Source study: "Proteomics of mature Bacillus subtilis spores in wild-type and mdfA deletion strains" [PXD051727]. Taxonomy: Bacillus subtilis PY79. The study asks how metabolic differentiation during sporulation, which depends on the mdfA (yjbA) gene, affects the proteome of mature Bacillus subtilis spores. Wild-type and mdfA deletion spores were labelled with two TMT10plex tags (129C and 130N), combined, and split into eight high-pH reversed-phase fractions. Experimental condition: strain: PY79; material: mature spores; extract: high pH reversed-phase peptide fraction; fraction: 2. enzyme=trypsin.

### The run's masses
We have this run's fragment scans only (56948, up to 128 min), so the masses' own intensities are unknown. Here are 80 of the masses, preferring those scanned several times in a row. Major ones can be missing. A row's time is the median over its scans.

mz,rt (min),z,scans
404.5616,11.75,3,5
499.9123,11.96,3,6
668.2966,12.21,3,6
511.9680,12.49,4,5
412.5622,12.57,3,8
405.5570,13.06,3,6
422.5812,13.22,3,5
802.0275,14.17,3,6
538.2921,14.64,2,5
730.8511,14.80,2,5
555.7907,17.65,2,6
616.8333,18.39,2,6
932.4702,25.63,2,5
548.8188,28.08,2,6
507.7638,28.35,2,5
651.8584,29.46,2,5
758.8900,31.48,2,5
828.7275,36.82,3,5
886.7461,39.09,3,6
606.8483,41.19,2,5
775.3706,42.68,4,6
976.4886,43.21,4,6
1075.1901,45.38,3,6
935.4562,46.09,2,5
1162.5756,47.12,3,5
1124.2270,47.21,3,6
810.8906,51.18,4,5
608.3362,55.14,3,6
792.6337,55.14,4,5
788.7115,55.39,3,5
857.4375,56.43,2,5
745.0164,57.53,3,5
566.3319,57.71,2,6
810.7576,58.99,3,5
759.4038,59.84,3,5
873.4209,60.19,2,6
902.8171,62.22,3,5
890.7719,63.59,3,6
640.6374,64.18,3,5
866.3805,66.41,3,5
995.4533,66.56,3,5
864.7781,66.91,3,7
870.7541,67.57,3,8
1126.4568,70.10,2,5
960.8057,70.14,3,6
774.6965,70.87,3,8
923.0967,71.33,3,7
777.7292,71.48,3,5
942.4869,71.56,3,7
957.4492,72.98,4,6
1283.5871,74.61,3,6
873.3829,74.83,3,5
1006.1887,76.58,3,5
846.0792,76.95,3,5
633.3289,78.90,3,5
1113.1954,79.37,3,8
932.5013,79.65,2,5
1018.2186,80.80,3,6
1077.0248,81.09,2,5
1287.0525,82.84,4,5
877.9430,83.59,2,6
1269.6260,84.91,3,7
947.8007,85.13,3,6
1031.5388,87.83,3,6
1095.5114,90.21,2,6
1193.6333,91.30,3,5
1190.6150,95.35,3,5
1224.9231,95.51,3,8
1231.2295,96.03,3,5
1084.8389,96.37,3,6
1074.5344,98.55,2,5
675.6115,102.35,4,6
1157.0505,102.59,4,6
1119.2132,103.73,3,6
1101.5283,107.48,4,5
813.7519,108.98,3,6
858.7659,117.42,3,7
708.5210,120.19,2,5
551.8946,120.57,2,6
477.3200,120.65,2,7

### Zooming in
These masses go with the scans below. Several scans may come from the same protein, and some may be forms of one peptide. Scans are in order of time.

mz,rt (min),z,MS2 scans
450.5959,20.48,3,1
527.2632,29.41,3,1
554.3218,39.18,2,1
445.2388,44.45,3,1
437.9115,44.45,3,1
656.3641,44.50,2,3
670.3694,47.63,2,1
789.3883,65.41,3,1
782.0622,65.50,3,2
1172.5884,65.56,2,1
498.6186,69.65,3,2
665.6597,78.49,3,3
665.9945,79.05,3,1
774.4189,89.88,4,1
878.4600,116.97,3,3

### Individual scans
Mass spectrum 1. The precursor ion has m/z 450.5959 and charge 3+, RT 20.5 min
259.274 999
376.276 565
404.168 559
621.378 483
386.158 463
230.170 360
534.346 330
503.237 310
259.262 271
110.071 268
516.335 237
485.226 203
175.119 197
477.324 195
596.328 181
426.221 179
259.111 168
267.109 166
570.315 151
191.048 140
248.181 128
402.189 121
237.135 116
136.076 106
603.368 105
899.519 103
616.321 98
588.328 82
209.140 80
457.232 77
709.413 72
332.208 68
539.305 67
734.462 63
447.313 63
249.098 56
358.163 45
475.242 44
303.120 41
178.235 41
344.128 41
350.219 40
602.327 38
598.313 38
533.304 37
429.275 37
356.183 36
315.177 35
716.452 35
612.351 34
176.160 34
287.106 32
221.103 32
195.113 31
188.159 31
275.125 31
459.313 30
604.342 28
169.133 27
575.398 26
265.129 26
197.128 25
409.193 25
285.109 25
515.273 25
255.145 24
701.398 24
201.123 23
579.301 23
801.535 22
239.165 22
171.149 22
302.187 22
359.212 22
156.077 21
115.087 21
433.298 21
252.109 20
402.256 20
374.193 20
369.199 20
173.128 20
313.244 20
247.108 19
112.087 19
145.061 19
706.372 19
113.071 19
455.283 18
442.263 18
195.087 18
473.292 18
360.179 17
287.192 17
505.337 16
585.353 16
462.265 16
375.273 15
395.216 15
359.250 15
Top candidate: EHHVILSGTK[+229.1629]
Confidence: confident, 99%
Alternatives: nothing close
Source protein: Sulfate adenylyltransferase (sat, O34764)
Peak labels:
376.276: y1
404.168: b3
621.378: y4
386.158: b3-H2O
230.170: whole tag
534.346: y3
503.237: b4
110.071: immonium H
516.335: y3-H2O
485.226: b4-H2O
477.324: y2
267.109: b2
237.135: internal HV
603.368: y4-H2O
616.321: b5
588.328: a5
209.140: internal HV-CO
734.462: y5
249.098: b2-H2O
475.242: a4
350.219: internal HVI
598.313: b5-H2O
716.452: y5-H2O
275.125: internal HH
459.313: y2-H2O
201.123: internal LS
239.165: y2++
302.187: y4-H2O++
374.193: internal HHV
173.128: internal LS-CO
145.061: internal SG
359.250: y1-NH3

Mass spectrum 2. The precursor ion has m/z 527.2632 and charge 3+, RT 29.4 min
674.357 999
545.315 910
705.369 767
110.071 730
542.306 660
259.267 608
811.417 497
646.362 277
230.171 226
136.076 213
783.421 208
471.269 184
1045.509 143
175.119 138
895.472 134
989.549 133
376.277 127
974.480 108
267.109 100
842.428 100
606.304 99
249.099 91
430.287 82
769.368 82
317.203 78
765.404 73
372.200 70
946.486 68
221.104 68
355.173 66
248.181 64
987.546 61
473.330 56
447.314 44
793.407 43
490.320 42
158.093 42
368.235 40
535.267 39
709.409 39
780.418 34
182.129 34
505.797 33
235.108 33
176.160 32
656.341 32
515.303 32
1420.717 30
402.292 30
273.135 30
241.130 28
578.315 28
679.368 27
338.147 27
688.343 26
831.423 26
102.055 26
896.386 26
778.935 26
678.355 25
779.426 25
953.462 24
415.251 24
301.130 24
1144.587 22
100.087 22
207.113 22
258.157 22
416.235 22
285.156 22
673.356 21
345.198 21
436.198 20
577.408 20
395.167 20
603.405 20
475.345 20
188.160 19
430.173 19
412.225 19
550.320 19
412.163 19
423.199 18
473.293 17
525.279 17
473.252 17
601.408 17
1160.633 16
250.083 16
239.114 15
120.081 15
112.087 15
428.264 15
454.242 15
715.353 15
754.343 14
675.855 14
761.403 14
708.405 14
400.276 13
Top candidate: [+229.1629]-SLDEHYAVNM[+15.9949]R
Confidence: confident, 99%
Alternatives: nothing close
Source protein: Uncharacterized oxidoreductase YjdA (yjdA, O31642)
Peak labels:
674.357: b4
545.315: b3
705.369: y6-CH4SO
110.071: immonium H
542.306: y5-CH4SO
811.417: b5
646.362: a4
230.171: whole tag
136.076: immonium Y
783.421: a5
471.269: y4-CH4SO
1045.509: b7
175.119: y1
974.480: b6
267.109: internal EH
842.428: y7-CH4SO
606.304: y5
249.099: internal EH-H2O
430.287: b2
769.368: y6
317.203: b1
372.200: y3-CH4SO
946.486: a6
793.407: b5-H2O
158.093: y1-NH3
535.267: y4
235.108: internal YA
656.341: b4-H2O
402.292: a2
273.135: internal HY-CO
102.055: immonium E
301.130: internal HY
1144.587: b8
207.113: internal YA-CO
258.157: y2-CH4SO
285.156: internal AVN
436.198: y3
430.173: internal EHY
412.163: internal EHY-H2O
239.114: internal EH-CO
112.087: immonium R-NH3

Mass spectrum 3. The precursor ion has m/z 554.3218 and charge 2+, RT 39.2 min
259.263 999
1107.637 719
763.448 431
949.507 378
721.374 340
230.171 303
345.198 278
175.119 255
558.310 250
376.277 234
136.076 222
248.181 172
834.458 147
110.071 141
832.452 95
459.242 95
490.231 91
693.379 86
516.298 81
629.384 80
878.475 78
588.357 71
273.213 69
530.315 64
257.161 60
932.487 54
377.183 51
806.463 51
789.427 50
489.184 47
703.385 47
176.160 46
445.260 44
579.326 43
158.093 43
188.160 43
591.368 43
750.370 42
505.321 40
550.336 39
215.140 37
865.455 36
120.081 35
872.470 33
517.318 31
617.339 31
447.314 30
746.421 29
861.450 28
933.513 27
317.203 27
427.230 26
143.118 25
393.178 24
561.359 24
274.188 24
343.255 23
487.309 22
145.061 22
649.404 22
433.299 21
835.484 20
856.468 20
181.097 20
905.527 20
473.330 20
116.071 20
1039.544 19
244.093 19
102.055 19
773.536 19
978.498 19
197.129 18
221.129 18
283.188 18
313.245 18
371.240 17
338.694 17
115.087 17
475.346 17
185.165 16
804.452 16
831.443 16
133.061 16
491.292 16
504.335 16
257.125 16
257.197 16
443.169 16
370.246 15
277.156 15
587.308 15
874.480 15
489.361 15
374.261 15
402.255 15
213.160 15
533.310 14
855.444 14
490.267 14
Top candidate: [+229.1629]-N[+0.9840]NVYIVR
Confidence: confident, 99%
Alternatives: nothing close
Source protein: Probable cell division protein WhiA (whiA, O06975)
Peak labels:
1107.637: precursor
763.448: y6
721.374: b4
230.171: whole tag
345.198: b1
175.119: y1
558.310: b3
136.076: immonium Y
834.458: b5
459.242: b2
693.379: a4
530.315: a3
257.161: y2-NH3
377.183: internal NVY
806.463: a5
158.093: y1-NH3
550.336: y4
746.421: y6-NH3
317.203: a1
274.188: y2
649.404: y5
370.246: y3-NH3
533.310: y4-NH3
490.267: internal NVYI

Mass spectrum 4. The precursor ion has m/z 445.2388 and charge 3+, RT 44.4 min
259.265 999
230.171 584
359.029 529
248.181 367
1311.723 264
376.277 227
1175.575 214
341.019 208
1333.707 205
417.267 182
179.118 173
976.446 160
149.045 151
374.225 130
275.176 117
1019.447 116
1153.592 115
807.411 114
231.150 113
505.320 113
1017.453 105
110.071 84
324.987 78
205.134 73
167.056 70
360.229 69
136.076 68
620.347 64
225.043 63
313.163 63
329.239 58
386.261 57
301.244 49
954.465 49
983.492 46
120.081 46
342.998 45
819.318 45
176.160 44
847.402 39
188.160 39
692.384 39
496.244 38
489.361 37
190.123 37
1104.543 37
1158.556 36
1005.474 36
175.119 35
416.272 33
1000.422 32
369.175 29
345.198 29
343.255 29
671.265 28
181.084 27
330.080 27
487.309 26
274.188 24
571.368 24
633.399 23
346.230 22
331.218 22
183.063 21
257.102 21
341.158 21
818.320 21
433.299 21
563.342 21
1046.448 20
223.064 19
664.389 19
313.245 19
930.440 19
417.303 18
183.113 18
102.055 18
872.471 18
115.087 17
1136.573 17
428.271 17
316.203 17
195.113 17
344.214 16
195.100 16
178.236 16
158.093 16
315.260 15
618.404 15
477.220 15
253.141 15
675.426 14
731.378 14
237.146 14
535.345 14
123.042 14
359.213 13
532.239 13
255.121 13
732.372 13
Top candidate: [+229.1629]-VSFEDEK[+229.1629], carrying a sodium ion in place of a proton (+21.982 Da) at an undetermined site
Confidence: tentative, 40%
Alternatives: nothing close
Source protein: Large ribosomal subunit protein uL1 (rplA, Q06797), if the peptide is right
Peak labels:
230.171: whole tag
376.277: y1
1333.707: precursor
807.411: b5
329.239: b1
301.244: a1
120.081: immonium F
692.384: b4
1005.474: y6
416.272: b2
563.342: b3
664.389: a4
102.055: immonium E
535.345: a3

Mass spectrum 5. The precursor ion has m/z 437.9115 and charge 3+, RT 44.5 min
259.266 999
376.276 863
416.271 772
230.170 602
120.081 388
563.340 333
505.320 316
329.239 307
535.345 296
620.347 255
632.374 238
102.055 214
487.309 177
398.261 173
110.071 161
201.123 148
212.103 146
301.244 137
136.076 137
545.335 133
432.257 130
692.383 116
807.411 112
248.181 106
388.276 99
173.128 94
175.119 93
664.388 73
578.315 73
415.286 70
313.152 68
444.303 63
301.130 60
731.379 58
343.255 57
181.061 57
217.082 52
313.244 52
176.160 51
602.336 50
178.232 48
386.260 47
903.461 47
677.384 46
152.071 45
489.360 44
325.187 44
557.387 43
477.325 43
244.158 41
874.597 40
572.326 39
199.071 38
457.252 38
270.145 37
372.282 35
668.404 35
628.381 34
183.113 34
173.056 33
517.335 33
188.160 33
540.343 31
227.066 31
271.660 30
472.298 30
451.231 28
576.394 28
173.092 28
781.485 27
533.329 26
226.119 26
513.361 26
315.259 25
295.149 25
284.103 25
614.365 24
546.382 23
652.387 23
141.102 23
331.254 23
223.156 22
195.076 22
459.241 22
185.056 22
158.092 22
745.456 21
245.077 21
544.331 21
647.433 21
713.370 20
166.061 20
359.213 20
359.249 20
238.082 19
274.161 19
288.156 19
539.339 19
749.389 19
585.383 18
Top candidate: [+229.1629]-VSFEDEK[+229.1629]
Confidence: confident, 99%
Alternatives: nothing close
Source protein: Large ribosomal subunit protein uL1 (rplA, Q06797)
Peak labels:
376.276: y1
416.271: b2
230.170: whole tag
120.081: immonium F
563.340: b3
505.320: y2
329.239: b1
535.345: a3
620.347: y3
102.055: immonium E
487.309: y2-H2O
398.261: b2-H2O
301.244: a1
545.335: b3-H2O
692.383: b4
807.411: b5
388.276: a2
664.388: a4
731.379: y4-H2O
217.082: internal ED-CO
602.336: y3-H2O
244.158: y2-H2O++
227.066: internal ED-H2O
245.077: internal ED
359.249: y1-NH3
749.389: y4

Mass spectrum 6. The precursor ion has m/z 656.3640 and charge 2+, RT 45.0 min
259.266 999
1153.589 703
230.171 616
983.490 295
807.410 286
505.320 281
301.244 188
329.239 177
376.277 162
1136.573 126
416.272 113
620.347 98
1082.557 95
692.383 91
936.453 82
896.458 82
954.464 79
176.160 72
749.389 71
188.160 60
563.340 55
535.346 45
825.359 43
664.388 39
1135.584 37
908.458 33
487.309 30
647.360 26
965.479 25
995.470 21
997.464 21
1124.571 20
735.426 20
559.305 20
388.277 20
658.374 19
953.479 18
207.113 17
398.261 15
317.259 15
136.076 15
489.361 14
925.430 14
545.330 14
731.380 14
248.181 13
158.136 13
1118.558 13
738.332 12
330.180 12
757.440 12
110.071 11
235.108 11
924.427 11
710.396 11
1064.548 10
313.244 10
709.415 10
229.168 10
The same neutral mass as scan 5, in a different charge state. The peaks in common include scan 5's b2, b3, b4, b5, y1, y2, y3 and y4.
Top candidate: [+229.1629]-VSFEDEK[+229.1629]
Confidence: confident, 99%
Alternatives: nothing close
Source protein: Large ribosomal subunit protein uL1 (rplA, Q06797)
Peak labels:
230.171: whole tag
983.490: y6
807.410: b5
505.320: y2
301.244: a1
329.239: b1
376.277: y1
416.272: b2
620.347: y3
692.383: b4
936.453: b6
896.458: y5
749.389: y4
563.340: b3
535.346: a3
664.388: a4
908.458: a6
487.309: y2-H2O
647.360: precursor-H2O++
965.479: y6-H2O
388.277: a2
398.261: b2-H2O
545.330: b3-H2O
731.380: y4-H2O

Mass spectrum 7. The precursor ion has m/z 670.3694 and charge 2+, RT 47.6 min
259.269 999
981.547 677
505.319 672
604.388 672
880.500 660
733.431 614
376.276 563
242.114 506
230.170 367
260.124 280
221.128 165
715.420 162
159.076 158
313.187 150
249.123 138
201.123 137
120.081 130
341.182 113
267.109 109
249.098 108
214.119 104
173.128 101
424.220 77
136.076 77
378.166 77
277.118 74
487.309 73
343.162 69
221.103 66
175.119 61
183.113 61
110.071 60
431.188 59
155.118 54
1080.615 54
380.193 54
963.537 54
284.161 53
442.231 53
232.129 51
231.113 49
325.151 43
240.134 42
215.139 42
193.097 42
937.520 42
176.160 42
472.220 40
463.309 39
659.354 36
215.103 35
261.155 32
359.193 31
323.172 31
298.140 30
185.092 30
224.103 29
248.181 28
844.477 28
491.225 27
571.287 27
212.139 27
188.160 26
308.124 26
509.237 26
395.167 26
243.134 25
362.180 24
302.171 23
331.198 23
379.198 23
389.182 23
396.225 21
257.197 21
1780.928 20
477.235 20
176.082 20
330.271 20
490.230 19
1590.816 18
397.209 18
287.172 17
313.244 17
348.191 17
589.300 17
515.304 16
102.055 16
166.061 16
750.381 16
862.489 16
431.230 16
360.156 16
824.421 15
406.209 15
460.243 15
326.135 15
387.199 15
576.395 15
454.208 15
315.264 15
Top candidate: TGTVTFEVEK[+229.1629]
Confidence: confident, 99%
Alternatives: nothing close
Source protein: Large ribosomal subunit protein uL1 (rplA, Q06797)
Peak labels:
981.547: y6
505.319: y2
604.388: y3
880.500: y5
733.431: y4
376.276: y1
242.114: b3-H2O
230.170: whole tag
260.124: b3
221.128: internal TF-CO
715.420: y4-H2O
159.076: b2
249.123: internal TF
201.123: internal TV
120.081: immonium F
341.182: b4-H2O
173.128: internal TV-CO
378.166: internal TFE
277.118: internal FE
487.309: y2-H2O
183.113: internal TV-H2O
1080.615: y7
963.537: y6-H2O
284.161: internal TVT-H2O
442.231: b5-H2O
232.129: a3
231.113: internal TF-H2O
359.193: b4
302.171: internal TVT
331.198: a4
477.235: internal VTFE
348.191: internal VTF
589.300: b6-H2O
102.055: immonium E
862.489: y5-H2O
360.156: internal TFE-H2O
460.243: b5

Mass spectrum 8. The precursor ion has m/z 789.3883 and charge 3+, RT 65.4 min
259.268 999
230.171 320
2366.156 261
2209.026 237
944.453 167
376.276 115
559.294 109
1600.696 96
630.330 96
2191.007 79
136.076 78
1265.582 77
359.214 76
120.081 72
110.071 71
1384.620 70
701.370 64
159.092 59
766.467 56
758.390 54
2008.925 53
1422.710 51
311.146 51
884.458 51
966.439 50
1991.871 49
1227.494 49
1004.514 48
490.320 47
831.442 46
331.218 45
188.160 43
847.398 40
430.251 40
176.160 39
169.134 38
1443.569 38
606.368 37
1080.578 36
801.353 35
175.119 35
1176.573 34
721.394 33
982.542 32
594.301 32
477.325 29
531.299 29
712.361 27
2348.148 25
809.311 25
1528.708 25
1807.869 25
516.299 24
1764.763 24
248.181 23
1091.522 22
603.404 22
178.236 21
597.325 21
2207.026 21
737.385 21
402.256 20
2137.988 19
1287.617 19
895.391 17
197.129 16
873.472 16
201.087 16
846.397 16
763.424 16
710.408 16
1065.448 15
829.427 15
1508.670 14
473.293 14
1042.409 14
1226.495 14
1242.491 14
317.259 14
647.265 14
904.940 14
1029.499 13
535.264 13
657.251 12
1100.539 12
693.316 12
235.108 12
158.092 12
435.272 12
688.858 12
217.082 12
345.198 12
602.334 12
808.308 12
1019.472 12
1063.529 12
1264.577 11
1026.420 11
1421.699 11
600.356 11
Top candidate: [+229.1629]-EAEAAGADFVGDTDYINK[+229.1629] with a sodium ion in place of a proton (+21.982 Da); the site is not settled
Confidence: fairly confident, 90%
Alternatives: nothing close
Source protein: Large ribosomal subunit protein uL1 (rplA, Q06797)
Peak labels:
230.171: whole tag
2366.156: precursor
944.453: b8
376.276: y1
559.294: b3
1600.696: b14
630.330: b4
136.076: immonium Y
359.214: b1
120.081: immonium F
1384.620: b12
701.370: b5
766.467: y4
758.390: b6
1422.710: y10
490.320: y2
331.218: a1
430.251: b2
1176.573: y8
982.542: y6
531.299: a3
1807.869: y15
1091.522: b9
603.404: y3
402.256: a2
829.427: b7
473.293: y2-NH3
602.334: a4
1063.529: a9

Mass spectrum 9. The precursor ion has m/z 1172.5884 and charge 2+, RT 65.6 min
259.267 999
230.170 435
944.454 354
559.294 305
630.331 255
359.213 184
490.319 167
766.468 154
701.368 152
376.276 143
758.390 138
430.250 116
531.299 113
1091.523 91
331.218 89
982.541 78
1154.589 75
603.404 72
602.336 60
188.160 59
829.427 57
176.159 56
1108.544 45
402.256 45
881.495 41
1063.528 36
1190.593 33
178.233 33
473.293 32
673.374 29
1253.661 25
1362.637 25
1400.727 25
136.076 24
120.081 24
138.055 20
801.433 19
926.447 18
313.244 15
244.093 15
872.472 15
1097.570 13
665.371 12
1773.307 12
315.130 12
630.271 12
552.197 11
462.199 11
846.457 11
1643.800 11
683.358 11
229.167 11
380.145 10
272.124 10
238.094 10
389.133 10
Relative to scan 8, this peptide measures about 21.98 Da lighter. Recurring here: scan 8's b7, b8, b9, y1, y2, y3, y4 and y6. Moved by the same mass: that scan's b12 to 1362.637, y8 to 1154.589, y10 to 1400.727.
Top candidate: [+229.1629]-EAEAAGADFVGDTDYINK[+229.1629]
Confidence: confident, 99%
Alternatives: nothing close
Source protein: Large ribosomal subunit protein uL1 (rplA, Q06797)
Peak labels:
230.170: whole tag
944.454: b8
559.294: b3
630.331: b4
359.213: b1
490.319: y2
766.468: y4
701.368: b5
376.276: y1
758.390: b6
430.250: b2
531.299: a3
1091.523: b9
331.218: a1
982.541: y6
1154.589: y8
603.404: y3
602.336: a4
829.427: b7
402.256: a2
881.495: y5
1063.528: a9
1190.593: b10
473.293: y2-NH3
673.374: a5
1253.661: y9
1362.637: b12
1400.727: y10
136.076: immonium Y
120.081: immonium F
801.433: a7
926.447: b8-H2O
244.093: internal GAD
1097.570: y7
315.130: internal AGAD
683.358: b5-H2O
380.145: internal TDY
272.124: internal AEA
389.133: internal GDTD

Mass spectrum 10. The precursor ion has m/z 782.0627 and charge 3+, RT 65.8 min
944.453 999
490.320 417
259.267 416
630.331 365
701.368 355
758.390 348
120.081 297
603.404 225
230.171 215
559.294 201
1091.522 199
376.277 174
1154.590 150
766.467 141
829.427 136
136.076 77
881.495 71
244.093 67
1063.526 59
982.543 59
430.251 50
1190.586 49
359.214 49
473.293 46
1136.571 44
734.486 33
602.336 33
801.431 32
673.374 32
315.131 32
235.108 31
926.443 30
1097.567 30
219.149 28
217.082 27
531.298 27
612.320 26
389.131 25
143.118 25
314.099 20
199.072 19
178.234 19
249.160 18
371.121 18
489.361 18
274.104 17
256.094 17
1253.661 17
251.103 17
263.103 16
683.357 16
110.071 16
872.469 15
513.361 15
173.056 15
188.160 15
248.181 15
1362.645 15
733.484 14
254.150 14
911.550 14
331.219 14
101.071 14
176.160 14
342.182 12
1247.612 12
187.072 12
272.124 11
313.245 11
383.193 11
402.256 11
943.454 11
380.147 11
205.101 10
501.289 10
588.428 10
The same neutral mass as scan 9, in a different charge state and at about the same time. Recurring here: scan 9's y2, y3, y4, y5, y6, y7, y8 and y9.
Top candidate: [+229.1629]-EAEAAGADFVGDTDYINK[+229.1629]
Confidence: confident, 99%
Alternatives: nothing close
Source protein: Large ribosomal subunit protein uL1 (rplA, Q06797)
Peak labels:
944.453: b8
490.320: y2
630.331: b4
701.368: b5
758.390: b6
120.081: immonium F
603.404: y3
230.171: whole tag
559.294: b3
1091.522: b9
376.277: y1
1154.590: y8
766.467: y4
829.427: b7
136.076: immonium Y
881.495: y5
244.093: internal GAD
1063.526: a9
982.543: y6
430.251: b2
1190.586: b10
359.214: b1
473.293: y2-NH3
1136.571: y8-H2O
602.336: a4
801.431: a7
673.374: a5
315.131: internal AGAD
235.108: internal DF-CO
926.443: b8-H2O
1097.567: y7
217.082: internal DT
531.298: a3
612.320: b4-H2O
389.131: internal GDTD
199.072: internal DT-H2O
274.104: internal GDT
256.094: internal GDT-H2O
1253.661: y9
263.103: internal DF
683.357: b5-H2O
173.056: internal GD
1362.645: b12
331.219: a1
1247.612: b11
187.072: internal AD
272.124: internal AEA
402.256: a2
380.147: internal TDY

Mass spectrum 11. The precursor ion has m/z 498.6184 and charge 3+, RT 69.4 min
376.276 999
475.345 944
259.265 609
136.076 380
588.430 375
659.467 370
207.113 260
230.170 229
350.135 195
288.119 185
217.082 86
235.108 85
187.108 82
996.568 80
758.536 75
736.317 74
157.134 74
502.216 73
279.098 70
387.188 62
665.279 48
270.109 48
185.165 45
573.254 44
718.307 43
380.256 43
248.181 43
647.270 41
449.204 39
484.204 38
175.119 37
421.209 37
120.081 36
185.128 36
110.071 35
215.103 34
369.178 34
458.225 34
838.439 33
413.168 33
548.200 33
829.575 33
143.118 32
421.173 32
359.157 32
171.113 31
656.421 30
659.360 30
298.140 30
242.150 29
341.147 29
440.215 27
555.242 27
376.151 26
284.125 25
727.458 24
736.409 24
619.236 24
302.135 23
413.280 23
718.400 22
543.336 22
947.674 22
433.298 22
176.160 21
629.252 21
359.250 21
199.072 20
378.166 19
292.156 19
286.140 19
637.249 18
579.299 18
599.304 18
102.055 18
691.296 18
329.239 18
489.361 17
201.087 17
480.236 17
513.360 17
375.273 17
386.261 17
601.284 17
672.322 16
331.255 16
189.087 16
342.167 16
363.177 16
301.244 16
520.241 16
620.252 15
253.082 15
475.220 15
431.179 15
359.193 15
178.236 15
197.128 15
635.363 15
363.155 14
Top candidate: AYDVSEAVALVK[+229.1629]
Confidence: confident, 99%
Alternatives: nothing close
Source protein: Large ribosomal subunit protein uL1 (rplA, Q06797)
Peak labels:
376.276: y1
475.345: y2
136.076: immonium Y
588.430: y3
659.467: y4
207.113: a2
230.170: whole tag
350.135: b3
288.119: internal SEA
217.082: internal SE
235.108: b2
187.108: internal VS
758.536: y5
736.317: b7
157.134: internal AL-CO
279.098: internal YD
387.188: internal VSEA
665.279: b6
270.109: internal SEA-H2O
718.307: b7-H2O
647.270: b6-H2O
449.204: b4
421.209: a4
185.128: internal AL
215.103: internal DV
829.575: y6
143.118: internal AV-CO
171.113: internal AV
242.150: internal AVA
284.125: internal DVS-H2O
302.135: internal DVS
359.250: y1-NH3
199.072: internal SE-H2O
378.166: internal YDV
102.055: immonium E
201.087: internal EA
189.087: internal SE-CO
431.179: internal DVSE

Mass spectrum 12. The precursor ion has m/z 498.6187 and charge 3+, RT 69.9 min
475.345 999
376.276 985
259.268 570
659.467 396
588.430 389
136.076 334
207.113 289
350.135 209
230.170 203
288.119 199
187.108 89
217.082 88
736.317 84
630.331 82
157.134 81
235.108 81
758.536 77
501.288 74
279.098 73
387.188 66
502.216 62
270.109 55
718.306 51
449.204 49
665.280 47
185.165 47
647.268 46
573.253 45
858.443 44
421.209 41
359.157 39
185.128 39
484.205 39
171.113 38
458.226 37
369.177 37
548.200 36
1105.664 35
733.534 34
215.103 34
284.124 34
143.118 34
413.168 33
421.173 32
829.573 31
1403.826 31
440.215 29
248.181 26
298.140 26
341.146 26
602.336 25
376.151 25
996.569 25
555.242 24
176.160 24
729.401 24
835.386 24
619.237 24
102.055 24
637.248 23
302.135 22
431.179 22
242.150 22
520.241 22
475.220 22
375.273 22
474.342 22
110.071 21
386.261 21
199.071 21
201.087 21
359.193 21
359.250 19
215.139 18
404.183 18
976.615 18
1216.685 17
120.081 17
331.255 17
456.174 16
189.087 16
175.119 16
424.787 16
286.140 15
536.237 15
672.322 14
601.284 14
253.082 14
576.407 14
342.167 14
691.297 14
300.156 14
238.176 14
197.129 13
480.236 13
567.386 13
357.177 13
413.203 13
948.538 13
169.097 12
Same precursor as scan 11. Shared peaks include that scan's b6, b7, y1, y2, y3, y4, y5 and y6.
Top candidate: AYDVSEAVALVK[+229.1629]
Confidence: confident, 99%
Alternatives: nothing close
Source protein: Large ribosomal subunit protein uL1 (rplA, Q06797)
Peak labels:
475.345: y2
376.276: y1
659.467: y4
588.430: y3
136.076: immonium Y
207.113: a2
350.135: b3
230.170: whole tag
288.119: internal SEA
187.108: internal VS
217.082: internal SE
736.317: b7
157.134: internal AL-CO
235.108: b2
758.536: y5
279.098: internal YD
387.188: internal VSEA
270.109: internal SEA-H2O
718.306: b7-H2O
449.204: b4
665.280: b6
647.268: b6-H2O
421.209: a4
185.128: internal AL
171.113: internal AV
215.103: internal DV
284.124: internal DVS-H2O
143.118: internal AV-CO
829.573: y6
835.386: b8
102.055: immonium E
302.135: internal DVS
431.179: internal DVSE
242.150: internal AVA
199.071: internal SE-H2O
201.087: internal EA
359.250: y1-NH3
189.087: internal SE-CO
536.237: b5
300.156: internal EAV
238.176: y2++
169.097: internal VS-H2O

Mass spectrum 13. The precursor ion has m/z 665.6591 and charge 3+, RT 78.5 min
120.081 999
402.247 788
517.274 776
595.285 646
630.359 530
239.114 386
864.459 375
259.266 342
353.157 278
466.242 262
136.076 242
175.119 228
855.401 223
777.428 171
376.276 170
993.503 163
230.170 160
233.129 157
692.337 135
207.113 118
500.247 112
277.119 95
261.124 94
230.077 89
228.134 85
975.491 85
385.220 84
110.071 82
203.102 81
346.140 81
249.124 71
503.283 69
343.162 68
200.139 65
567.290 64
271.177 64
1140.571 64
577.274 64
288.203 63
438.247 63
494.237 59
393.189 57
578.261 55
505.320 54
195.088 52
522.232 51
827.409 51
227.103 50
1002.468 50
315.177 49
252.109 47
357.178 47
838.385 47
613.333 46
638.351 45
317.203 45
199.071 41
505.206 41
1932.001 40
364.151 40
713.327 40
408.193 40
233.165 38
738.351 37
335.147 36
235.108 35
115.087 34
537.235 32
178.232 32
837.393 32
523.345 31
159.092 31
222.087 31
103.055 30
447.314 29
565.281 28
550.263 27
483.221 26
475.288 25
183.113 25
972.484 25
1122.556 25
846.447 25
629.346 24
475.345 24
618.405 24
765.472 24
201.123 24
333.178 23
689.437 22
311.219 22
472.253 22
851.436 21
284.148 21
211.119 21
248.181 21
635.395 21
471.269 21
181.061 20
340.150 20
Top candidate: [+229.1629]-DFAEYFESTDGQK[+229.1629]
Confidence: leaning, 65%
Alternatives: nothing close
Source protein: Peptidase G2 autoproteolytic cleavage domain-containing protein (QL281_22725, A0AAQ3IEX8), if the peptide is right
Peak labels:
120.081: immonium F
864.459: y6
136.076: immonium Y
855.401: b5
777.428: y5
376.276: y1
993.503: y7
230.170: whole tag
692.337: b4
975.491: y7-H2O
346.140: internal AEY-H2O
1140.571: y8
827.409: a5
1002.468: b6
317.203: a1
364.151: internal AEY
837.393: b5-H2O
1122.556: y8-H2O
846.447: y6-H2O

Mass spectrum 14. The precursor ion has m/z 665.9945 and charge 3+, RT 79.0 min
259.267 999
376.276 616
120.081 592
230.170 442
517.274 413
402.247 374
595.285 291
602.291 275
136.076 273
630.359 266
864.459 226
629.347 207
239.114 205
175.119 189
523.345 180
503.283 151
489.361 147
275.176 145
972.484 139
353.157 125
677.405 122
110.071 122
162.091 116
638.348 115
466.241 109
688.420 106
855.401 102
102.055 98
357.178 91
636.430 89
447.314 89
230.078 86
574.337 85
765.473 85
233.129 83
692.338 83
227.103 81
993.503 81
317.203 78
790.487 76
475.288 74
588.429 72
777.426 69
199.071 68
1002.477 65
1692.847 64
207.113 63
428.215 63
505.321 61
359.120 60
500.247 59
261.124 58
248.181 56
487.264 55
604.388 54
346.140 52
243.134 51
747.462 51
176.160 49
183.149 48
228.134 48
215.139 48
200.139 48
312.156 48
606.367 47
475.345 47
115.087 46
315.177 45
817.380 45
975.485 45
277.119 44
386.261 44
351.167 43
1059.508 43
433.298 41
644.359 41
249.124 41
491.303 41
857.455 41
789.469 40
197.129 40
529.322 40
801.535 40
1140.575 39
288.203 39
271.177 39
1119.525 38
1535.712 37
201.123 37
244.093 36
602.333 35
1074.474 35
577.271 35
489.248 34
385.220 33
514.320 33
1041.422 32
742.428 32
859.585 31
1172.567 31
Top candidate: [+229.1629]-DFAEYFESTDGQK[+229.1629] at M+1
Confidence: confident, 98%
Alternatives: nothing close
Source protein: Peptidase G2 autoproteolytic cleavage domain-containing protein (QL281_22725, A0AAQ3IEX8)
Peak labels:
376.276: y1
120.081: immonium F
230.170: whole tag
136.076: immonium Y
864.459: y6
855.401: b5
102.055: immonium E
692.338: b4
993.503: y7
317.203: a1
777.426: y5
1002.477: b6
817.380: y12-NH3++
975.485: y7-H2O
1140.575: y8

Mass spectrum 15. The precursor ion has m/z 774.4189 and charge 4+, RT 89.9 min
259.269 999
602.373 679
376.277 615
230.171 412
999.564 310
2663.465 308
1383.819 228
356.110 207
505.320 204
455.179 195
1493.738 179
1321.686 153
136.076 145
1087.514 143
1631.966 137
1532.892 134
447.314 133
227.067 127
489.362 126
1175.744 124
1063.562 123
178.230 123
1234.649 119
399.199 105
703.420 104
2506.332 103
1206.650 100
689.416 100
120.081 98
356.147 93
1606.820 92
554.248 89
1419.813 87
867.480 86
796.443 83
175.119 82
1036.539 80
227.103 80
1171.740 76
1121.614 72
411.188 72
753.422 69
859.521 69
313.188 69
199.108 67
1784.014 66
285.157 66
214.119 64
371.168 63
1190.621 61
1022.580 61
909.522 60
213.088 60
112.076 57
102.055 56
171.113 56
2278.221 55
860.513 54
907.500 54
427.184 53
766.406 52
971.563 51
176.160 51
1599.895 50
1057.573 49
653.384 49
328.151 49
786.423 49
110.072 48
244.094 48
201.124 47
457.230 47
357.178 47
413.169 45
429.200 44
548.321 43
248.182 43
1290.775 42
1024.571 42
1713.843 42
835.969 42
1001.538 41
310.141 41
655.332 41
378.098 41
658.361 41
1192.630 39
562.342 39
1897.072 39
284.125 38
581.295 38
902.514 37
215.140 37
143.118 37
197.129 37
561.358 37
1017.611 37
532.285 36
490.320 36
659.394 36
Top candidate: [+229.1629]-LGYPSILINNAAHSASDNYVSLDAK[+229.1629] at M+3
Confidence: tentative, 45%
Alternatives: nothing close
Source protein: Uncharacterized oxidoreductase YjdA (yjdA, O31642), if the peptide is right
Peak labels:
376.277: y1
230.171: whole tag
136.076: immonium Y
447.314: y2
867.480: b15-H2O++
1121.614: y8-NH3
860.513: b6
110.072: immonium H
562.342: y3

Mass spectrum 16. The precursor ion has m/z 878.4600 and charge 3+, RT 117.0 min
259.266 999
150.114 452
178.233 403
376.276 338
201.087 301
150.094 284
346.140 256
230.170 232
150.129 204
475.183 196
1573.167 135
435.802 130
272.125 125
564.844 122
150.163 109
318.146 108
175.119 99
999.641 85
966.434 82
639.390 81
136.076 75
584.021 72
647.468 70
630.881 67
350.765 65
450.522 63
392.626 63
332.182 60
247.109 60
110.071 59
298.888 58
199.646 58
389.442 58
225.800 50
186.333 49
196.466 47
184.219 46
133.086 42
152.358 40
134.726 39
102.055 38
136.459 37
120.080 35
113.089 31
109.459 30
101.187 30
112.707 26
Top candidate: unassigned

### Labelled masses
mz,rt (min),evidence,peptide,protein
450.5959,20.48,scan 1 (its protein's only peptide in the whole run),EHHVILSGTK[+229.1629],sat (rests on one peptide)
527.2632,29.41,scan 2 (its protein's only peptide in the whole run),[+229.1629]-SLDEHYAVNM[+15.9949]R,yjdA (rests on one peptide)
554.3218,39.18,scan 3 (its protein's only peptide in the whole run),[+229.1629]-N[+0.9840]NVYIVR,whiA (rests on one peptide)
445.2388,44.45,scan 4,"[+229.1629]-VSFEDEK[+229.1629] plus a sodium ion in place of a proton (+21.982 Da), site not determined (only a guess)","rplA, if the peptide is right"
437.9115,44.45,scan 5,[+229.1629]-VSFEDEK[+229.1629],rplA
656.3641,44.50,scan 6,[+229.1629]-VSFEDEK[+229.1629],rplA
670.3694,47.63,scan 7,TGTVTFEVEK[+229.1629],rplA
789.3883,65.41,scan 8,[+229.1629]-EAEAAGADFVGDTDYINK[+229.1629] + a sodium ion in place of a proton (+21.982 Da) (site open),rplA
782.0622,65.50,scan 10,[+229.1629]-EAEAAGADFVGDTDYINK[+229.1629],rplA
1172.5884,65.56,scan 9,[+229.1629]-EAEAAGADFVGDTDYINK[+229.1629],rplA
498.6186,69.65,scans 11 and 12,AYDVSEAVALVK[+229.1629],rplA
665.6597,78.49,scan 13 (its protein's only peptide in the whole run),[+229.1629]-DFAEYFESTDGQK[+229.1629] (uncertain),"Peptidase G2 autoproteolytic cleavage domain-containing protein (A0AAQ3IEX8), if the peptide is right (rests on one peptide)"
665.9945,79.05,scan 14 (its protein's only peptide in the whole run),[+229.1629]-DFAEYFESTDGQK[+229.1629] at M+1,Peptidase G2 autoproteolytic cleavage domain-containing protein (A0AAQ3IEX8) (rests on one peptide)
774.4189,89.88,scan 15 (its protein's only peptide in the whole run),[+229.1629]-LGYPSILINNAAHSASDNYVSLDAK[+229.1629] at M+3 (only a guess),"yjdA, if the peptide is right (rests on one peptide)"
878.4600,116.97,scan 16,unknown,-

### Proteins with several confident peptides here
- Scans 5, 6, 7, 8, 9, 10, 11 and 12: 4 peptides of Large ribosomal subunit protein uL1 (rplA, Q06797). These scans cover residues 20-31, 86-103, 142-151 and 178-184 of its 232 residues. Scan 4 may belong here too.